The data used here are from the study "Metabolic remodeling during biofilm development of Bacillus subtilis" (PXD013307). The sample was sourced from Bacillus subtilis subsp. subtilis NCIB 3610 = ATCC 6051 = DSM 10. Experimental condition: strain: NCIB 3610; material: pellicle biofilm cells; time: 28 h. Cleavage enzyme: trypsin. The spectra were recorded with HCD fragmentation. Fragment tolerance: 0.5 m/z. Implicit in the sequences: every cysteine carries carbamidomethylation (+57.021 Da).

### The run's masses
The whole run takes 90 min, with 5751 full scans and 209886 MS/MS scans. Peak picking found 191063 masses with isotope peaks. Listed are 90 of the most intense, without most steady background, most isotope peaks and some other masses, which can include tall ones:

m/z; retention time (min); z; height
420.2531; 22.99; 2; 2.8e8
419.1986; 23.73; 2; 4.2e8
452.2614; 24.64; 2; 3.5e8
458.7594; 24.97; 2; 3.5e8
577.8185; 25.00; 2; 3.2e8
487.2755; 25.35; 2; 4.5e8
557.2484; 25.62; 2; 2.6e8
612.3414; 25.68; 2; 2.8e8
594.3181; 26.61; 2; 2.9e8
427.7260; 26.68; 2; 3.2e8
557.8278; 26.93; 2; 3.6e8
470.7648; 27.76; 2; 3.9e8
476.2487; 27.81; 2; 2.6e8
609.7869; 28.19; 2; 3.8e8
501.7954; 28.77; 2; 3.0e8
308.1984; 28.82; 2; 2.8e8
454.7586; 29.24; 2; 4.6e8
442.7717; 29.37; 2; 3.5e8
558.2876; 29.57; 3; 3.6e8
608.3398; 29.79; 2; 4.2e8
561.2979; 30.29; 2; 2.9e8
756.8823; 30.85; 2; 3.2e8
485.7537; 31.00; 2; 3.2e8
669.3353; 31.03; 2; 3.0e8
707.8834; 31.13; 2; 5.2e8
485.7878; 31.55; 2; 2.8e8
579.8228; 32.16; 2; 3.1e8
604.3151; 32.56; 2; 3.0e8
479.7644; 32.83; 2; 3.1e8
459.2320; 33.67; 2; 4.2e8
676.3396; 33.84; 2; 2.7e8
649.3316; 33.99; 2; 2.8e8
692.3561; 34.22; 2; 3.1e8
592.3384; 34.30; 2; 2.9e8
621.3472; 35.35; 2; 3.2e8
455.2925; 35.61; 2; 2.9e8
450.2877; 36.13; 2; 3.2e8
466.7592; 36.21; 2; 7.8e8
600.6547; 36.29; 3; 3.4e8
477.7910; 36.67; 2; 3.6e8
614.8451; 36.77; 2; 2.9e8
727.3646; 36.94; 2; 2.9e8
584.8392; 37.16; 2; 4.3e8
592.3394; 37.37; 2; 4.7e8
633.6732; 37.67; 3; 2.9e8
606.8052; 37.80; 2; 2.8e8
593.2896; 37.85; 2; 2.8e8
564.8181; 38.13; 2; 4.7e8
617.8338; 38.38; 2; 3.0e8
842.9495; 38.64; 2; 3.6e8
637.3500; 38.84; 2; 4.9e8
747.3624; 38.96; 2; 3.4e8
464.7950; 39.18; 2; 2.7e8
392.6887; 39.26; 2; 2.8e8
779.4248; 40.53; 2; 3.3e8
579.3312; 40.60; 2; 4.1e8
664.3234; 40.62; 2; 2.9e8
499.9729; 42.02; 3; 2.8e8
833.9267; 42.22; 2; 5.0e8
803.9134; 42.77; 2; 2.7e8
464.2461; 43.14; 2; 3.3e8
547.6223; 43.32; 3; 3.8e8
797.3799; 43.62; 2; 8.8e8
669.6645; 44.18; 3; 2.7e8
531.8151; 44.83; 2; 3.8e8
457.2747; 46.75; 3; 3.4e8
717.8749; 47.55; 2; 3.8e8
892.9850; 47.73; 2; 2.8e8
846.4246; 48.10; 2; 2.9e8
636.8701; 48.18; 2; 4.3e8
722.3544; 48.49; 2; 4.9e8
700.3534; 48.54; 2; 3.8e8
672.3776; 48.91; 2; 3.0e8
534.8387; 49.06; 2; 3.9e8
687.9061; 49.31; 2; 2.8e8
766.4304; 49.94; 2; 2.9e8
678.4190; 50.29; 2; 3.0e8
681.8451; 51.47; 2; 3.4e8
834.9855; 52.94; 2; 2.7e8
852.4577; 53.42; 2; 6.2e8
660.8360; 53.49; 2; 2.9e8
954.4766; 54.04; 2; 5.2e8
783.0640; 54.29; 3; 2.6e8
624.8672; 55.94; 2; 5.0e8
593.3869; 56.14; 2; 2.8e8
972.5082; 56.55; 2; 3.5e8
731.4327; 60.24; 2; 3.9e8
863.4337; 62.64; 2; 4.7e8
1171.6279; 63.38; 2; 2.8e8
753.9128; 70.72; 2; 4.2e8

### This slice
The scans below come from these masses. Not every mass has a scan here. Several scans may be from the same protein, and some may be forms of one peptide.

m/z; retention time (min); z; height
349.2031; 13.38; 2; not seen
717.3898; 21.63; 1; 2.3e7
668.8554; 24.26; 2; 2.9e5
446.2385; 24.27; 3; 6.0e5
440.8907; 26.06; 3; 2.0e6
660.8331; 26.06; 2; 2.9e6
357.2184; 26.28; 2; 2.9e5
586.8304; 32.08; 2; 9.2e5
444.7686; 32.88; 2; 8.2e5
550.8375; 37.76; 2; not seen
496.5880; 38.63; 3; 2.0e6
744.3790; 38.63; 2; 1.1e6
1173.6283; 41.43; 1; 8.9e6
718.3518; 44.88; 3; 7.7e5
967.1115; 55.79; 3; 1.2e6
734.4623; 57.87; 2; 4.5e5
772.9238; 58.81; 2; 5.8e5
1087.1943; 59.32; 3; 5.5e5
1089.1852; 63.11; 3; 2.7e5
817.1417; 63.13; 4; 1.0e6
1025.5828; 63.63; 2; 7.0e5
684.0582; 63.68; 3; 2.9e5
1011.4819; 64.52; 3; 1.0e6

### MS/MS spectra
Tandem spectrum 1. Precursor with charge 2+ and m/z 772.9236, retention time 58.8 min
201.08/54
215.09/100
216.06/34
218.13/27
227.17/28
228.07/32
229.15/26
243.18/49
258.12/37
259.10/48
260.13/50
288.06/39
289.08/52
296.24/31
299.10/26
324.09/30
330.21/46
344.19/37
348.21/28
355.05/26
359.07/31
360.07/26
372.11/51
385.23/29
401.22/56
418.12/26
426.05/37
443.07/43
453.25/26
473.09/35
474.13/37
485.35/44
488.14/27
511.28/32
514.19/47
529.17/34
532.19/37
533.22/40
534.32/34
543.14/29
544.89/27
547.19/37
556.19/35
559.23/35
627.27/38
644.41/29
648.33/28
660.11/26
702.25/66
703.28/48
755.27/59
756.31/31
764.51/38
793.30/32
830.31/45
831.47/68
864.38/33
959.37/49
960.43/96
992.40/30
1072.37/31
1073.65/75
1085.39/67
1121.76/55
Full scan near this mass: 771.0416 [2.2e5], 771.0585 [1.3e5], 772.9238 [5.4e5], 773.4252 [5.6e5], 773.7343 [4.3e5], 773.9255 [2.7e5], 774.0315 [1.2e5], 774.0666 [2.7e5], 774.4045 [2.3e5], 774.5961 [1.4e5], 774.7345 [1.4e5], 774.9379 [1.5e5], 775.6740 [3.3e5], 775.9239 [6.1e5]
Peak assignments: [(215.09, "b2"), (288.06, "y2"), (344.19, "b3"), (401.22, "y3"), (473.09, "b4"), (514.19, "y4-H2O"), (532.19, "y4"), (627.27, "y5-H2O"), (702.25, "y6"), (830.31, "y7"), (959.37, "y8"), (1072.37, "y9")]
Ranking:
1. TLEELEQGLMILR (99%)

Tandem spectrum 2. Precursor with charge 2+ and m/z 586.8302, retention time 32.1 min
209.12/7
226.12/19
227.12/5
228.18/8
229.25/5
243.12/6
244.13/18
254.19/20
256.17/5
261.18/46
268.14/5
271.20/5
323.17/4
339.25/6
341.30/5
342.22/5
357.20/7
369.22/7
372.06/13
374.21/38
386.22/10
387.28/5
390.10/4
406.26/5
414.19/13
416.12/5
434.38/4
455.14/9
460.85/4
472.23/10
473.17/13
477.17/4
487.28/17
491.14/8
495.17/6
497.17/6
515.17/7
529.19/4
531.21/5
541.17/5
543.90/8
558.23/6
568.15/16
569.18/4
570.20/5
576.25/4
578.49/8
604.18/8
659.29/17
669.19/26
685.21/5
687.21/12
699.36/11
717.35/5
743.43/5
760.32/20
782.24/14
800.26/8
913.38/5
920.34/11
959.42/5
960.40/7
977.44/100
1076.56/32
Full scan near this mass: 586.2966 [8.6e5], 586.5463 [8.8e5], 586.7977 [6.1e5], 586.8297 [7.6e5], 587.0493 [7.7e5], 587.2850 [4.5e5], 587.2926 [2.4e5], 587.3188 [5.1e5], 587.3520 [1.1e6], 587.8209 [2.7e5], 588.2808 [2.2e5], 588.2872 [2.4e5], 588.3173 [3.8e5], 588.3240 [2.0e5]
Peak assignments: no ion series assigned
Ranking: no peptide assigned

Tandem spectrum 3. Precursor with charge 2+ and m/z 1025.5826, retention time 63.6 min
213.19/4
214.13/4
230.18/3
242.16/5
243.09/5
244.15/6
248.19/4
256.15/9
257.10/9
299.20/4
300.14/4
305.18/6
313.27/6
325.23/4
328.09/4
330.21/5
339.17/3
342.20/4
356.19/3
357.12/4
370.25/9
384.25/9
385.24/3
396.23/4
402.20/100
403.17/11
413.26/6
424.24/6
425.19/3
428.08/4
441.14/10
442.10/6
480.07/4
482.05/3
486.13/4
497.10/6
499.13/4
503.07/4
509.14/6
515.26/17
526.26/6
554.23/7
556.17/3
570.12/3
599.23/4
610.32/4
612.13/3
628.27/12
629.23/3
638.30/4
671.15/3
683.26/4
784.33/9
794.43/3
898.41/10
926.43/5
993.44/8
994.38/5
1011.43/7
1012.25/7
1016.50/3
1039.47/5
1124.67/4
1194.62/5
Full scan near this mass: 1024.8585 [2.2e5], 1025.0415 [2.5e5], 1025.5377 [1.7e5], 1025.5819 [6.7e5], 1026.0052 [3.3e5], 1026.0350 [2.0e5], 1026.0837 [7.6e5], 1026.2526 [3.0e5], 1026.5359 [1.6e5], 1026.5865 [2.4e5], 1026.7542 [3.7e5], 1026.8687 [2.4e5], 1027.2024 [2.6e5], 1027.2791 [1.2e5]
Peak assignments: [(248.19, "y2"), (256.15, "b3"), (305.18, "y3"), (313.27, "b4"), (384.25, "y4-H2O"), (402.20, "y4"), (403.17, "y4+i"), (413.26, "a5"), (424.24, "b5-NH3"), (441.14, "b5"), (515.26, "y5"), (526.26, "a6"), (554.23, "b6"), (610.32, "y6-H2O"), (628.27, "y6"), (629.23, "y6+i"), (683.26, "b7"), (784.33, "y8"), (794.43, "b8-NH3"), (898.41, "y9 or a9"), (926.43, "b9"), (993.44, "y10-H2O"), (994.38, "y10-H2O+i"), (1039.47, "b10")]
Ranking:
1. ALAGQLEQDILNGVLLPGTK (50%)
2. ALAGQLEQDIINGVLIPGTK (50%)
Mass alone cannot separate the I and L versions.

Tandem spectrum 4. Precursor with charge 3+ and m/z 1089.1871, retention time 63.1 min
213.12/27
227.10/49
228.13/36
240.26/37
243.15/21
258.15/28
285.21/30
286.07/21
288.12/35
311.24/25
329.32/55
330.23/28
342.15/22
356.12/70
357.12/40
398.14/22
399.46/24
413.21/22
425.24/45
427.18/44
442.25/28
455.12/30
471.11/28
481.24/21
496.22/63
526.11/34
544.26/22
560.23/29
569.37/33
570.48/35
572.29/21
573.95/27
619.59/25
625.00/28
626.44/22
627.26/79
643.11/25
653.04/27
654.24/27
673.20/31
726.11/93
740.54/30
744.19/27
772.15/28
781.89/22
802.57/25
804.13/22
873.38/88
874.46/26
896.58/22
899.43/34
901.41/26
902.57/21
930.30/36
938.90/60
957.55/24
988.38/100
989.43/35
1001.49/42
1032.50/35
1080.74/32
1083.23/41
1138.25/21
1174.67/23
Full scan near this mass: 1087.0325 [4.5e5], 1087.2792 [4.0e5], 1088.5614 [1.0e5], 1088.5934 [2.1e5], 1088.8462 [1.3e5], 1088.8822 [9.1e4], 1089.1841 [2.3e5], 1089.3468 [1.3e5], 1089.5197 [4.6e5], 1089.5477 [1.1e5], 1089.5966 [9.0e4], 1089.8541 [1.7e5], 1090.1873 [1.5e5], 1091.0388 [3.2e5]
Peak assignments: [(213.12, "y3²⁺"), (258.15, "b2"), (288.12, "y2"), (398.14, "a4"), (425.24, "y3"), (496.22, "y4"), (544.26, "y9²⁺"), (627.26, "y5"), (654.24, "b6"), (744.19, "b14²⁺"), (873.38, "y7"), (874.46, "y7+i"), (930.30, "b8"), (938.90, "y16²⁺"), (988.38, "y8"), (989.43, "y8+i"), (1001.49, "b9"), (1032.50, "b19²⁺"), (1083.23, "parent-H2O³⁺")]
Ranking:
1. EKAPDIEFAATTDPEEAFTDVDFVMAHIR (99%)

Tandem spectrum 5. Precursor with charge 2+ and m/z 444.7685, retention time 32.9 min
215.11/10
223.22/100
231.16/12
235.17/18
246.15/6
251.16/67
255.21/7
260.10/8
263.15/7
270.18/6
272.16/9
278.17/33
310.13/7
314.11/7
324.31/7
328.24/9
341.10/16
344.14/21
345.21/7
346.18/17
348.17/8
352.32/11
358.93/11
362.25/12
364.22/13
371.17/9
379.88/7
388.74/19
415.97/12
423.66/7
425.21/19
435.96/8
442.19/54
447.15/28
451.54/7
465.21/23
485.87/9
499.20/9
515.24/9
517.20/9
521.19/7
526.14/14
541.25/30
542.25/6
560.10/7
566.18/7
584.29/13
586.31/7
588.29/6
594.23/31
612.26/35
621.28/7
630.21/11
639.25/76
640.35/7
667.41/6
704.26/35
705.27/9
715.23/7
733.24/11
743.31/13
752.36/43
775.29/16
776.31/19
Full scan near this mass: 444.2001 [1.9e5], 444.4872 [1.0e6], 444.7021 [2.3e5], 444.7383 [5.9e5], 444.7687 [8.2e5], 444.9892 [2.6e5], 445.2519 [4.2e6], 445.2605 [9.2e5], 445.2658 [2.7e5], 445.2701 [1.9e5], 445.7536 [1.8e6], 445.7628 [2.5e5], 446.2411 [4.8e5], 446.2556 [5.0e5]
Peak assignments: [(272.16, "y2"), (348.17, "b3"), (371.17, "y3"), (425.21, "y4-NH3"), (442.19, "y4"), (447.15, "b4"), (541.25, "y5"), (542.25, "y5+i"), (704.26, "y6"), (705.27, "y6+i"), (775.29, "y7")]
Ranking:
1. LAYVAVPR (99%)

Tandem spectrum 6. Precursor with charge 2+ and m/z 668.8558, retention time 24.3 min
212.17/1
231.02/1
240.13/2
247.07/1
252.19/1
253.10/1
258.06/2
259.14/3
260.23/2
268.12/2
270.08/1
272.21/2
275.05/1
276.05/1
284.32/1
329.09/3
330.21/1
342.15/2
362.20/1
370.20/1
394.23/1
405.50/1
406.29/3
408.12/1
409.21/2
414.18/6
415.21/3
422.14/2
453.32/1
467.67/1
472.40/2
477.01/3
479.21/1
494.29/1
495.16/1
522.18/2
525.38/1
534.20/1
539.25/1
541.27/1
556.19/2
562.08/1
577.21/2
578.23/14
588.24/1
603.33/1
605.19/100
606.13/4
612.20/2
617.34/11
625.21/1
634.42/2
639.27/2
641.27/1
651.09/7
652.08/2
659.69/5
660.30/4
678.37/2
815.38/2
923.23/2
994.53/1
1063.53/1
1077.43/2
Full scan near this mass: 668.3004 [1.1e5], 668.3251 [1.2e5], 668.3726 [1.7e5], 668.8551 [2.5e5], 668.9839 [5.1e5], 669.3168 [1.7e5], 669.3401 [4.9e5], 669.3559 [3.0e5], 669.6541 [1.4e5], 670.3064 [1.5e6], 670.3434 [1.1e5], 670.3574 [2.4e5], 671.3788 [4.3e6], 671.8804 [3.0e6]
Peak assignments: [(414.18, "y4"), (477.01, "y8²⁺"), (522.18, "b5"), (659.69, "parent-H2O²⁺"), (678.37, "y6"), (815.38, "y7"), (923.23, "b8")]
Ranking:
1. IGVDHHTYPGLK (90%)

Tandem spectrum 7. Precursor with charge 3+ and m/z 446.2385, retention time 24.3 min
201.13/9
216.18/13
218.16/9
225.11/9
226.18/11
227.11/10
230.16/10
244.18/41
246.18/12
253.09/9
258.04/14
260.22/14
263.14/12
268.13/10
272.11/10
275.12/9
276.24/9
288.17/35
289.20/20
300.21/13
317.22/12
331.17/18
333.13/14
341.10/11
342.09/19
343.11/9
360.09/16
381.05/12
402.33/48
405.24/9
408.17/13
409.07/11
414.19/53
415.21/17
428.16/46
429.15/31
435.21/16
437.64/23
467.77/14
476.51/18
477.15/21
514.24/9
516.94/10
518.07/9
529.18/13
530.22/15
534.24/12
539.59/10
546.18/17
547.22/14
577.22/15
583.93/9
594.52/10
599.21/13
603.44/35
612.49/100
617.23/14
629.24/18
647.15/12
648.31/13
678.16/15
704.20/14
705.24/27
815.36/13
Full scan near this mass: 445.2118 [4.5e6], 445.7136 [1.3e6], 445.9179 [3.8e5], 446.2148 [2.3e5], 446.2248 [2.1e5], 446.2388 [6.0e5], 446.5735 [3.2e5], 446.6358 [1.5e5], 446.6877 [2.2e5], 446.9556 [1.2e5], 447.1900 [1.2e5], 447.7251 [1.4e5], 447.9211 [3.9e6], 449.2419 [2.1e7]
The same neutral mass as scan 6, at another charge and at about the same time. Recurring here: scan 6's y4, y6 and y7.
Peak assignments: [(260.22, "y2"), (317.22, "y3"), (408.17, "y7²⁺"), (414.19, "y4"), (415.21, "y4+i"), (534.24, "y9²⁺"), (577.22, "y5"), (583.93, "y10²⁺"), (612.49, "y11²⁺"), (678.16, "y6"), (815.36, "y7")]
Ranking:
1. IGVDHHTYPGLK (99%)

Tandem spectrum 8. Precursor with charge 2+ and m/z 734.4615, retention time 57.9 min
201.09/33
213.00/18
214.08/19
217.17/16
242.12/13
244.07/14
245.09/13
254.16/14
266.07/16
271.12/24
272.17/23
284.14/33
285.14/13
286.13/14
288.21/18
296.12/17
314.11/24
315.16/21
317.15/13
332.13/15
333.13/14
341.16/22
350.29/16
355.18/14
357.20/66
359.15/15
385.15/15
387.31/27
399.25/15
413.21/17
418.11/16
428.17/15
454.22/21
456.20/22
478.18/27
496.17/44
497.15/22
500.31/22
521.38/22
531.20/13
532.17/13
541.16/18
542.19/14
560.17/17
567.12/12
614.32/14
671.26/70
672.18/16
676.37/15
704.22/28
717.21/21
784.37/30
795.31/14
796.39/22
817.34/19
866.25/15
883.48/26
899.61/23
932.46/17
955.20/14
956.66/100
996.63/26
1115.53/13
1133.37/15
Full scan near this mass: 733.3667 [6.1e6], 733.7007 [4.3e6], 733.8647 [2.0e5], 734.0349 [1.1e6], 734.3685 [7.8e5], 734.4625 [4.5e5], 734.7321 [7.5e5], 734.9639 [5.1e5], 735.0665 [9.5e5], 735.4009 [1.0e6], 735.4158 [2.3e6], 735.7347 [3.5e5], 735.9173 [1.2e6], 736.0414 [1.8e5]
Peak assignments: [(201.09, "b2"), (242.12, "y2-H2O"), (244.07, "a3"), (254.16, "b3-H2O"), (272.17, "b3"), (341.16, "b4-H2O"), (357.20, "y3"), (359.15, "b4"), (454.22, "b5-H2O"), (456.20, "y4"), (796.39, "y7"), (883.48, "y8"), (899.61, "b9"), (996.63, "y9")]
Ranking:
1. TVASLLSVQIVPIK (99%)

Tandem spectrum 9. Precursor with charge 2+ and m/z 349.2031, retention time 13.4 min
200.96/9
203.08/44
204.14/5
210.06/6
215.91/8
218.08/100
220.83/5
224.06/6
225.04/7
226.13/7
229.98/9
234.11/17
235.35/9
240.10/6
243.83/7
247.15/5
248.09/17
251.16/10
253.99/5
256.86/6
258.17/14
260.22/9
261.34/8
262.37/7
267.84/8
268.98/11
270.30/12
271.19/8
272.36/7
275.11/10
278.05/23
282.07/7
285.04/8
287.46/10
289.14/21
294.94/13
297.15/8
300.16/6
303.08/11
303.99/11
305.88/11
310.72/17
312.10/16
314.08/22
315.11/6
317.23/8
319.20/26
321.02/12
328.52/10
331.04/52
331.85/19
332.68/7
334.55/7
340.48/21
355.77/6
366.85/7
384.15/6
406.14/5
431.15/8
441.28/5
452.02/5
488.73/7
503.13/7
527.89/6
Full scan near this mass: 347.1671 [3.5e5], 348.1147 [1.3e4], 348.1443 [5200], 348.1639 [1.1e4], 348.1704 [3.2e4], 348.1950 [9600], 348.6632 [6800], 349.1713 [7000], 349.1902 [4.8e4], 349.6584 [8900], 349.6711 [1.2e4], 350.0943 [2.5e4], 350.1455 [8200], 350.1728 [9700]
Peak assignments: no ion series assigned
Ranking: no peptide assigned

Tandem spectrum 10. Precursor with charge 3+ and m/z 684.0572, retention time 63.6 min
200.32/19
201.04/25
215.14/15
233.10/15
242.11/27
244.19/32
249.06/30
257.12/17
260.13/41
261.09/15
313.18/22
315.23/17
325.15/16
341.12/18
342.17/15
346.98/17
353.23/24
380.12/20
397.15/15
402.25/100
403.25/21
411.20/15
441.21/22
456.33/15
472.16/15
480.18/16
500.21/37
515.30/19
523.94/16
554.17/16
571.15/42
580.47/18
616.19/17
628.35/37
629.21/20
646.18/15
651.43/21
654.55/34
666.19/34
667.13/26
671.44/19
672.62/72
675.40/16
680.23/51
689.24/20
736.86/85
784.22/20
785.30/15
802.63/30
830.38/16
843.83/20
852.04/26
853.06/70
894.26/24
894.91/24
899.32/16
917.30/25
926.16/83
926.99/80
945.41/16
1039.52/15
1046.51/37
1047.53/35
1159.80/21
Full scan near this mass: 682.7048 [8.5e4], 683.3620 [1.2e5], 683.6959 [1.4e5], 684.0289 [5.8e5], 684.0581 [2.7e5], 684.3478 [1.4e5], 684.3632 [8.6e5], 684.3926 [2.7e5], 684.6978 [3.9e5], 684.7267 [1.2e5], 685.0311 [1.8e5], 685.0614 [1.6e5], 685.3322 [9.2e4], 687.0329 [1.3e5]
Peak assignments: [(313.18, "b4"), (402.25, "y4"), (403.25, "y4+i"), (441.21, "b5"), (515.30, "y5"), (628.35, "y6"), (629.21, "y6+i"), (1039.52, "b10")]
Ranking:
1. ALAGQLEQDILNGVLLPGTK (45%)
2. ALAGQLEQDIINGVLIPGTK (45%)
Mass alone cannot separate the I and L versions.

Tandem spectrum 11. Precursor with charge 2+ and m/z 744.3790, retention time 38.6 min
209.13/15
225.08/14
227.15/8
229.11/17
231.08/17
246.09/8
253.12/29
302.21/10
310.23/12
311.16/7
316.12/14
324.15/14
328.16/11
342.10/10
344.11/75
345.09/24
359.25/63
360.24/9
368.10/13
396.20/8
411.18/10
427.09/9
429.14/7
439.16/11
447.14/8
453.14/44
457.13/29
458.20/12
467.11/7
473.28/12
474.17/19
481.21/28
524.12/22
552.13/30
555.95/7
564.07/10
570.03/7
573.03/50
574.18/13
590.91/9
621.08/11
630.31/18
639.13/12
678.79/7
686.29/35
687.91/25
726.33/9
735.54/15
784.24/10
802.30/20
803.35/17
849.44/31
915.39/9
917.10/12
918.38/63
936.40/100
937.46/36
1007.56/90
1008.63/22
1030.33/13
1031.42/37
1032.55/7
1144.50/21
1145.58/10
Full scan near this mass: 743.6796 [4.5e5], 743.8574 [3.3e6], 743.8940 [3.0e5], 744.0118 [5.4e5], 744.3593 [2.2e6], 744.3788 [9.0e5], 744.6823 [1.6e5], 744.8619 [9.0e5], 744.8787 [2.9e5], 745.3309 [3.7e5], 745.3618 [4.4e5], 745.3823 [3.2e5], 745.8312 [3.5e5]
Peak assignments: [(229.11, "b2"), (246.09, "y2"), (316.12, "a3"), (342.10, "y3-NH3"), (344.11, "b3"), (359.25, "y3"), (360.24, "y3+i"), (453.14, "a4"), (457.13, "y4-NH3"), (458.20, "y4-NH3+i"), (474.17, "y4"), (481.21, "b4"), (524.12, "a5"), (552.13, "b5"), (573.03, "y10²⁺ or y5"), (630.31, "y11²⁺"), (639.13, "b6"), (678.79, "y12-H2O²⁺"), (686.29, "y6"), (687.91, "y12²⁺"), (735.54, "parent-H2O²⁺"), (784.24, "b7-H2O"), (802.30, "b7"), (849.44, "y7"), (915.39, "b8"), (936.40, "y8"), (937.46, "y8+i"), (1007.56, "y9"), (1008.63, "y9+i"), (1144.50, "y10"), (1145.58, "y10+i")]
Ranking:
1. IDDHASYIVDLAR (99%)

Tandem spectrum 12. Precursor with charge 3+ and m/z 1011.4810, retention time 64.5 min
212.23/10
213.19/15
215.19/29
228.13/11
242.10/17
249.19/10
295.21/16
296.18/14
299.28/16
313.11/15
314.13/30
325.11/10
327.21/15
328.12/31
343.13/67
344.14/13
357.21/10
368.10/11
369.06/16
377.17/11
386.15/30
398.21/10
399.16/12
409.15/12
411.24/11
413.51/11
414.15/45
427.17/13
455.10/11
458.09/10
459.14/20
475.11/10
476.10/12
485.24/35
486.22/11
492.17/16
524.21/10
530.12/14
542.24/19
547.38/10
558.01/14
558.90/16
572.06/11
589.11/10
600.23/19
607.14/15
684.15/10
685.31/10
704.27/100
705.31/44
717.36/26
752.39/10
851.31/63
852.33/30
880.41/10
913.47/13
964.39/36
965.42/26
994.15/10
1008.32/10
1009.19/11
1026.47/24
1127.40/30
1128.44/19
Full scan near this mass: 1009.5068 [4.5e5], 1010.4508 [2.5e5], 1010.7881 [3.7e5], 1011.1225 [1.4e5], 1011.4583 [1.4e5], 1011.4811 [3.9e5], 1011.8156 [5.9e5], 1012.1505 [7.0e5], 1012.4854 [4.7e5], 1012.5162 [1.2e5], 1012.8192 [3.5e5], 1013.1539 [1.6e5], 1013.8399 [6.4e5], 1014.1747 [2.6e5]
Peak assignments: [(215.19, "b2"), (228.13, "y2-H2O"), (325.11, "b3-H2O"), (343.13, "b3"), (377.17, "y3"), (386.15, "a4"), (414.15, "b4"), (485.24, "b5"), (486.22, "b5+i"), (492.17, "y4"), (600.23, "b6"), (607.14, "y5"), (704.27, "y6"), (705.31, "y6+i"), (851.31, "y7"), (852.33, "y7+i"), (913.47, "b9"), (964.39, "y8"), (965.42, "y8+i"), (1026.47, "b10"), (1127.40, "y9"), (1128.44, "y9+i")]
Ranking:
1. DVQAADPDTLPNTYLQYYLFPDDMVK (99%)

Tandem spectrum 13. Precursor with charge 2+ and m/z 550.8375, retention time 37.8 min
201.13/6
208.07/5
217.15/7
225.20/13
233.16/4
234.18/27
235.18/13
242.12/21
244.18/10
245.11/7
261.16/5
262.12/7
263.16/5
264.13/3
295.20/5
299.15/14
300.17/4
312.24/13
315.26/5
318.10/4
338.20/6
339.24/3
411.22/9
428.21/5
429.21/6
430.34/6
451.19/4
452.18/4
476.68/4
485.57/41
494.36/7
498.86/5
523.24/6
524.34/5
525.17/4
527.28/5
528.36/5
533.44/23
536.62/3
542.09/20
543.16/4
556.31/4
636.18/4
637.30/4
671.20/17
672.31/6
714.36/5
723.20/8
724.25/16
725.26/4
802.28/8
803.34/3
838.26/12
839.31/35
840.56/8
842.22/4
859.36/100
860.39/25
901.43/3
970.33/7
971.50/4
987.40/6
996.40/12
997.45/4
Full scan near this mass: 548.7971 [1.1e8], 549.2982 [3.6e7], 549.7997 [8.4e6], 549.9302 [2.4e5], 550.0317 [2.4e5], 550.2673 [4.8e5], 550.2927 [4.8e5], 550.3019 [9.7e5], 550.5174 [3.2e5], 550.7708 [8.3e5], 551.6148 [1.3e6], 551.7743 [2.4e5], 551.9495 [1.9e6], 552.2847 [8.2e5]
Peak assignments: no ion series assigned
Ranking: unknown

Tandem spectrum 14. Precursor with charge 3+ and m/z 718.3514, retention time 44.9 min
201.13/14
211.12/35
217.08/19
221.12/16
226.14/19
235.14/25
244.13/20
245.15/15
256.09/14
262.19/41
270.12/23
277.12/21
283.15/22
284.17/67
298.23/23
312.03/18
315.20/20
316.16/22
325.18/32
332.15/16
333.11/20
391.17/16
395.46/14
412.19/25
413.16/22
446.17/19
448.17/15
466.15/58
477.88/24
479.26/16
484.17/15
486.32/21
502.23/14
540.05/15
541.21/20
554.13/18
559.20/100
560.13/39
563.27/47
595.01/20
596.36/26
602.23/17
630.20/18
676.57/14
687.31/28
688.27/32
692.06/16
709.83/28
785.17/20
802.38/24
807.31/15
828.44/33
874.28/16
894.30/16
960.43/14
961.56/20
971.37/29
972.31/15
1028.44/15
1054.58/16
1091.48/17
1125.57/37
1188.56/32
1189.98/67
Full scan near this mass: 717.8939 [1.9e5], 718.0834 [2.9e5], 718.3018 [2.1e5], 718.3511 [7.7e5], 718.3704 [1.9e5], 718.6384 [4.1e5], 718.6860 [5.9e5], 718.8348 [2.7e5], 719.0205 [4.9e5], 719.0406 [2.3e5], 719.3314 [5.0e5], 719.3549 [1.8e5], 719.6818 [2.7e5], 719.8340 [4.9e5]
Peak assignments: [(211.12, "b2"), (244.13, "y2-H2O"), (262.19, "y2"), (325.18, "b3"), (412.19, "b4"), (541.21, "b5-H2O or y5-H2O"), (559.20, "y5 or b5"), (595.01, "y10²⁺"), (676.57, "y11²⁺"), (687.31, "y6"), (688.27, "b6"), (802.38, "b7"), (960.43, "y8"), (1028.44, "y17²⁺"), (1091.48, "y9"), (1188.56, "y10")]
Ranking:
1. PINSFENYPMSWKPSIDK (99%)

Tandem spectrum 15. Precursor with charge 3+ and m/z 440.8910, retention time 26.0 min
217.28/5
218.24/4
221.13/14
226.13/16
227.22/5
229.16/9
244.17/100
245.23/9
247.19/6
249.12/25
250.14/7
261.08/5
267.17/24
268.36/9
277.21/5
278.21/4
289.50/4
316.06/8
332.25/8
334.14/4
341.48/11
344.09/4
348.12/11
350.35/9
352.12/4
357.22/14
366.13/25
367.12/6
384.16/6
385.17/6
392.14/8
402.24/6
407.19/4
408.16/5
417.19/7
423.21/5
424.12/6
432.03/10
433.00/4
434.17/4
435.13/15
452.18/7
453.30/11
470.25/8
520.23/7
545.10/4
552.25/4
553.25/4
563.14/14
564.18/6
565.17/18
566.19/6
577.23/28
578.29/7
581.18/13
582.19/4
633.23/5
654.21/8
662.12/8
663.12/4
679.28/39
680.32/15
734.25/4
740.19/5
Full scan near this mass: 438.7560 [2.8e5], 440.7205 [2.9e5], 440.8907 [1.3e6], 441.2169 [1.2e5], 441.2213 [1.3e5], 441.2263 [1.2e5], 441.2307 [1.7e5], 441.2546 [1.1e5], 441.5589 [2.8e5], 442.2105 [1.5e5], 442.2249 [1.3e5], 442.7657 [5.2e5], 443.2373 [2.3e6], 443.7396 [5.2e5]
Peak assignments: [(226.13, "y2-H2O"), (244.17, "y2"), (249.12, "b2-H2O"), (267.17, "b2"), (348.12, "b3-H2O"), (357.22, "y3"), (366.13, "b3"), (367.12, "b3+i"), (453.30, "b4"), (520.23, "y4"), (577.23, "y5"), (578.29, "y5+i"), (581.18, "b5"), (582.19, "b5+i")]
Ranking:
1. EHVSQYGYIPK (99%)

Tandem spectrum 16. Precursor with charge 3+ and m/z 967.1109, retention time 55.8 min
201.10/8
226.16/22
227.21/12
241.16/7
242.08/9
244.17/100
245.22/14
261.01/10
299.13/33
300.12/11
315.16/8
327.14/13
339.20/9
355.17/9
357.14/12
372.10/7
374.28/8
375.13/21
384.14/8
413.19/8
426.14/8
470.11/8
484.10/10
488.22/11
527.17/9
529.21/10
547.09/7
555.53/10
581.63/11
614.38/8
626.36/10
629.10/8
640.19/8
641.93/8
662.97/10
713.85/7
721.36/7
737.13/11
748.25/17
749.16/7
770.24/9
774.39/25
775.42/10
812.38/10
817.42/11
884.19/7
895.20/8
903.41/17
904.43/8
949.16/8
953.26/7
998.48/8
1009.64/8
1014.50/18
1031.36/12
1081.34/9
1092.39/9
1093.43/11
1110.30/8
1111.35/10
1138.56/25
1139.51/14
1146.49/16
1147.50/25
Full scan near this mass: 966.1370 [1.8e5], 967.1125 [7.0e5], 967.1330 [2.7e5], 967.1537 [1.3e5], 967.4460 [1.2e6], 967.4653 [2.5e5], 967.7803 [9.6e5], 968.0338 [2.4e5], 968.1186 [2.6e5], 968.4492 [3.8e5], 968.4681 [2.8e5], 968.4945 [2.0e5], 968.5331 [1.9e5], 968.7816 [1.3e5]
Peak assignments: [(226.16, "y2-H2O"), (244.17, "y2"), (299.13, "a2"), (327.14, "b2"), (357.14, "y3-H2O"), (375.13, "y3"), (384.14, "b3"), (488.22, "y4"), (662.97, "b10²⁺"), (748.25, "b6"), (749.16, "b6+i"), (774.39, "y7"), (775.42, "y7+i"), (903.41, "y8"), (904.43, "y8+i"), (1031.36, "y9"), (1138.56, "b9"), (1139.51, "b9+i"), (1146.49, "y10")]
Ranking:
1. YYGLNHFGWWTSIQDQEGNDLMPK (99%)

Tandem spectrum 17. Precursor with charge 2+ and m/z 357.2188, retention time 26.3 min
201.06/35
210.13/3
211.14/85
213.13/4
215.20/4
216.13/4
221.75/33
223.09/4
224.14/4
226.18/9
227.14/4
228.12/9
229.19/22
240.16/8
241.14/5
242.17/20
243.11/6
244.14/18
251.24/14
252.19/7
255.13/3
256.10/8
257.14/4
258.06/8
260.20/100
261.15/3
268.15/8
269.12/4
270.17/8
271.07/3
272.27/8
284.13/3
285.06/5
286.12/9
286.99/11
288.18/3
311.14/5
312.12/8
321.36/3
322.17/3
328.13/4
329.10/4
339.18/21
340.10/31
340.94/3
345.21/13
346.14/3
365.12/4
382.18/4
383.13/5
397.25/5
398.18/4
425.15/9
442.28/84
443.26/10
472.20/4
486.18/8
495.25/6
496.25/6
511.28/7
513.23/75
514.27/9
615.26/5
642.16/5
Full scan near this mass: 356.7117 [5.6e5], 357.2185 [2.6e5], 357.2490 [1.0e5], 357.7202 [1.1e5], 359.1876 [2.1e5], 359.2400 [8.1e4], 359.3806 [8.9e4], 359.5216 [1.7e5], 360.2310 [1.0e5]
Peak assignments: [(201.06, "b2"), (221.75, "y4²⁺"), (244.14, "a3"), (270.17, "y2-H2O"), (272.27, "b3"), (345.21, "y3"), (425.15, "y4-NH3"), (442.28, "y4"), (443.26, "y4+i"), (513.23, "y5"), (514.27, "y5+i")]
Ranking:
1. SLAPGLR (70%)
2. another sequence or form (30%)

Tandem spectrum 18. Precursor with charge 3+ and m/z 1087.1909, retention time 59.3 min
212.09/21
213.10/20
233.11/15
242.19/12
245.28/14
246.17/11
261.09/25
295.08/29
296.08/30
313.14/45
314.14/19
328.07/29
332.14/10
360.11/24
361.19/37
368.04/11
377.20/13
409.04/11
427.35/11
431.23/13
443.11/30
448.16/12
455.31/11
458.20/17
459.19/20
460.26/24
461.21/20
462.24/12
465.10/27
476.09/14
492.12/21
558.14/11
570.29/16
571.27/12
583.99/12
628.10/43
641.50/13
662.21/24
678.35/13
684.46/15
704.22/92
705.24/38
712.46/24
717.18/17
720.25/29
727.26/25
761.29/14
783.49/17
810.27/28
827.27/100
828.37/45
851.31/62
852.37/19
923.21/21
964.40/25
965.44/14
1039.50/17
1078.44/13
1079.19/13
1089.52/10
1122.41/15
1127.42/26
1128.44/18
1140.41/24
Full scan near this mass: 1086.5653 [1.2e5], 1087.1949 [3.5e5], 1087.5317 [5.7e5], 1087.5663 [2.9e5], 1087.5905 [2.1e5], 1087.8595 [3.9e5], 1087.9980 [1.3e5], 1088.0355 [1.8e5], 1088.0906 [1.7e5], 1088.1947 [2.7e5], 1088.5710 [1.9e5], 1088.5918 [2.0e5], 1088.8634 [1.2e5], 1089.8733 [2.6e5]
Compared with scan 12, the neutral mass is about 227.13 Da heavier. Recurring here: that scan's y3, y4, y6, y7, y8 and y9. Shifted by that mass: that scan's b3 to 570.29 (b5 here), b6 to 827.27 (b8 here), b9 to 1140.41 (b11 here).
Peak assignments: [(360.11, "y3-NH3"), (377.20, "y3"), (492.12, "y4"), (570.29, "b5"), (704.22, "y6"), (705.24, "y6+i"), (783.49, "b15²⁺"), (810.27, "b8-NH3"), (827.27, "b8"), (828.37, "b8+i"), (851.31, "y7"), (852.37, "y7+i"), (964.40, "y8"), (965.44, "y8+i"), (1039.50, "b10"), (1122.41, "b11-H2O"), (1127.42, "y9"), (1128.44, "y9+i"), (1140.41, "b11")]
Ranking:
1. ARDVQAADPDTLPNTYLQYYLFPDDMVK (99%)

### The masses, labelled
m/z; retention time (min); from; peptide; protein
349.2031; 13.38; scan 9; unassigned; -
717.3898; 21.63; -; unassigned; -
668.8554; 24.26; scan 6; IGVDHHTYPGLK; ydeF
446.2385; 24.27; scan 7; IGVDHHTYPGLK; ydeF
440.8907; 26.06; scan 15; EHVSQYGYIPK; glvA
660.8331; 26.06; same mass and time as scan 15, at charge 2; EHVSQYGYIPK; glvA
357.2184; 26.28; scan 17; SLAPGLR (uncertain); ydeF, if the peptide is right
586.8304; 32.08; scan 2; unassigned; -
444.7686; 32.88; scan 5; LAYVAVPR; ydeF
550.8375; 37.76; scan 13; unassigned; -
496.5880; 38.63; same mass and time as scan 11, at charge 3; IDDHASYIVDLAR; glvA
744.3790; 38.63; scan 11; IDDHASYIVDLAR; glvA
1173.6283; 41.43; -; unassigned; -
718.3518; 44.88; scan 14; PINSFENYPMSWKPSIDK; ydeF
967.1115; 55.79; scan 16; YYGLNHFGWWTSIQDQEGNDLMPK; glvA
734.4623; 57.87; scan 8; TVASLLSVQIVPIK; ydeF
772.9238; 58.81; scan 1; TLEELEQGLMILR; ydeF
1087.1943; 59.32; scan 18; ARDVQAADPDTLPNTYLQYYLFPDDMVK; glvA
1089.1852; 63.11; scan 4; EKAPDIEFAATTDPEEAFTDVDFVMAHIR; glvA
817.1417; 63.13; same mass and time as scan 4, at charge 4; EKAPDIEFAATTDPEEAFTDVDFVMAHIR; glvA
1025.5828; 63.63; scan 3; ALAGQLEQDILNGVLLPGTK (I or L uncertain); ydeF
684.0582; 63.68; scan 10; ALAGQLEQDILNGVLLPGTK (I or L uncertain); ydeF
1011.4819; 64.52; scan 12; DVQAADPDTLPNTYLQYYLFPDDMVK; glvA

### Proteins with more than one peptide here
- Scans 1, 3, 5, 6, 7, 8, 10 and 14: 6 peptides of Uncharacterized HTH-type transcriptional regulator YdeF (ydeF, P96663). These scans cover residues 2-19, 27-46, 194-219, 316-323 and 443-455 of its 462 residues. Scan 17 may belong here too.
- Scans 4, 11, 12, 15, 16 and 18: 6 peptides of Maltose-6'-phosphate glucosidase (glvA, P54716). These scans cover residues 60-88, 197-220, 223-233, 250-277 and 317-329 of its 449 residues.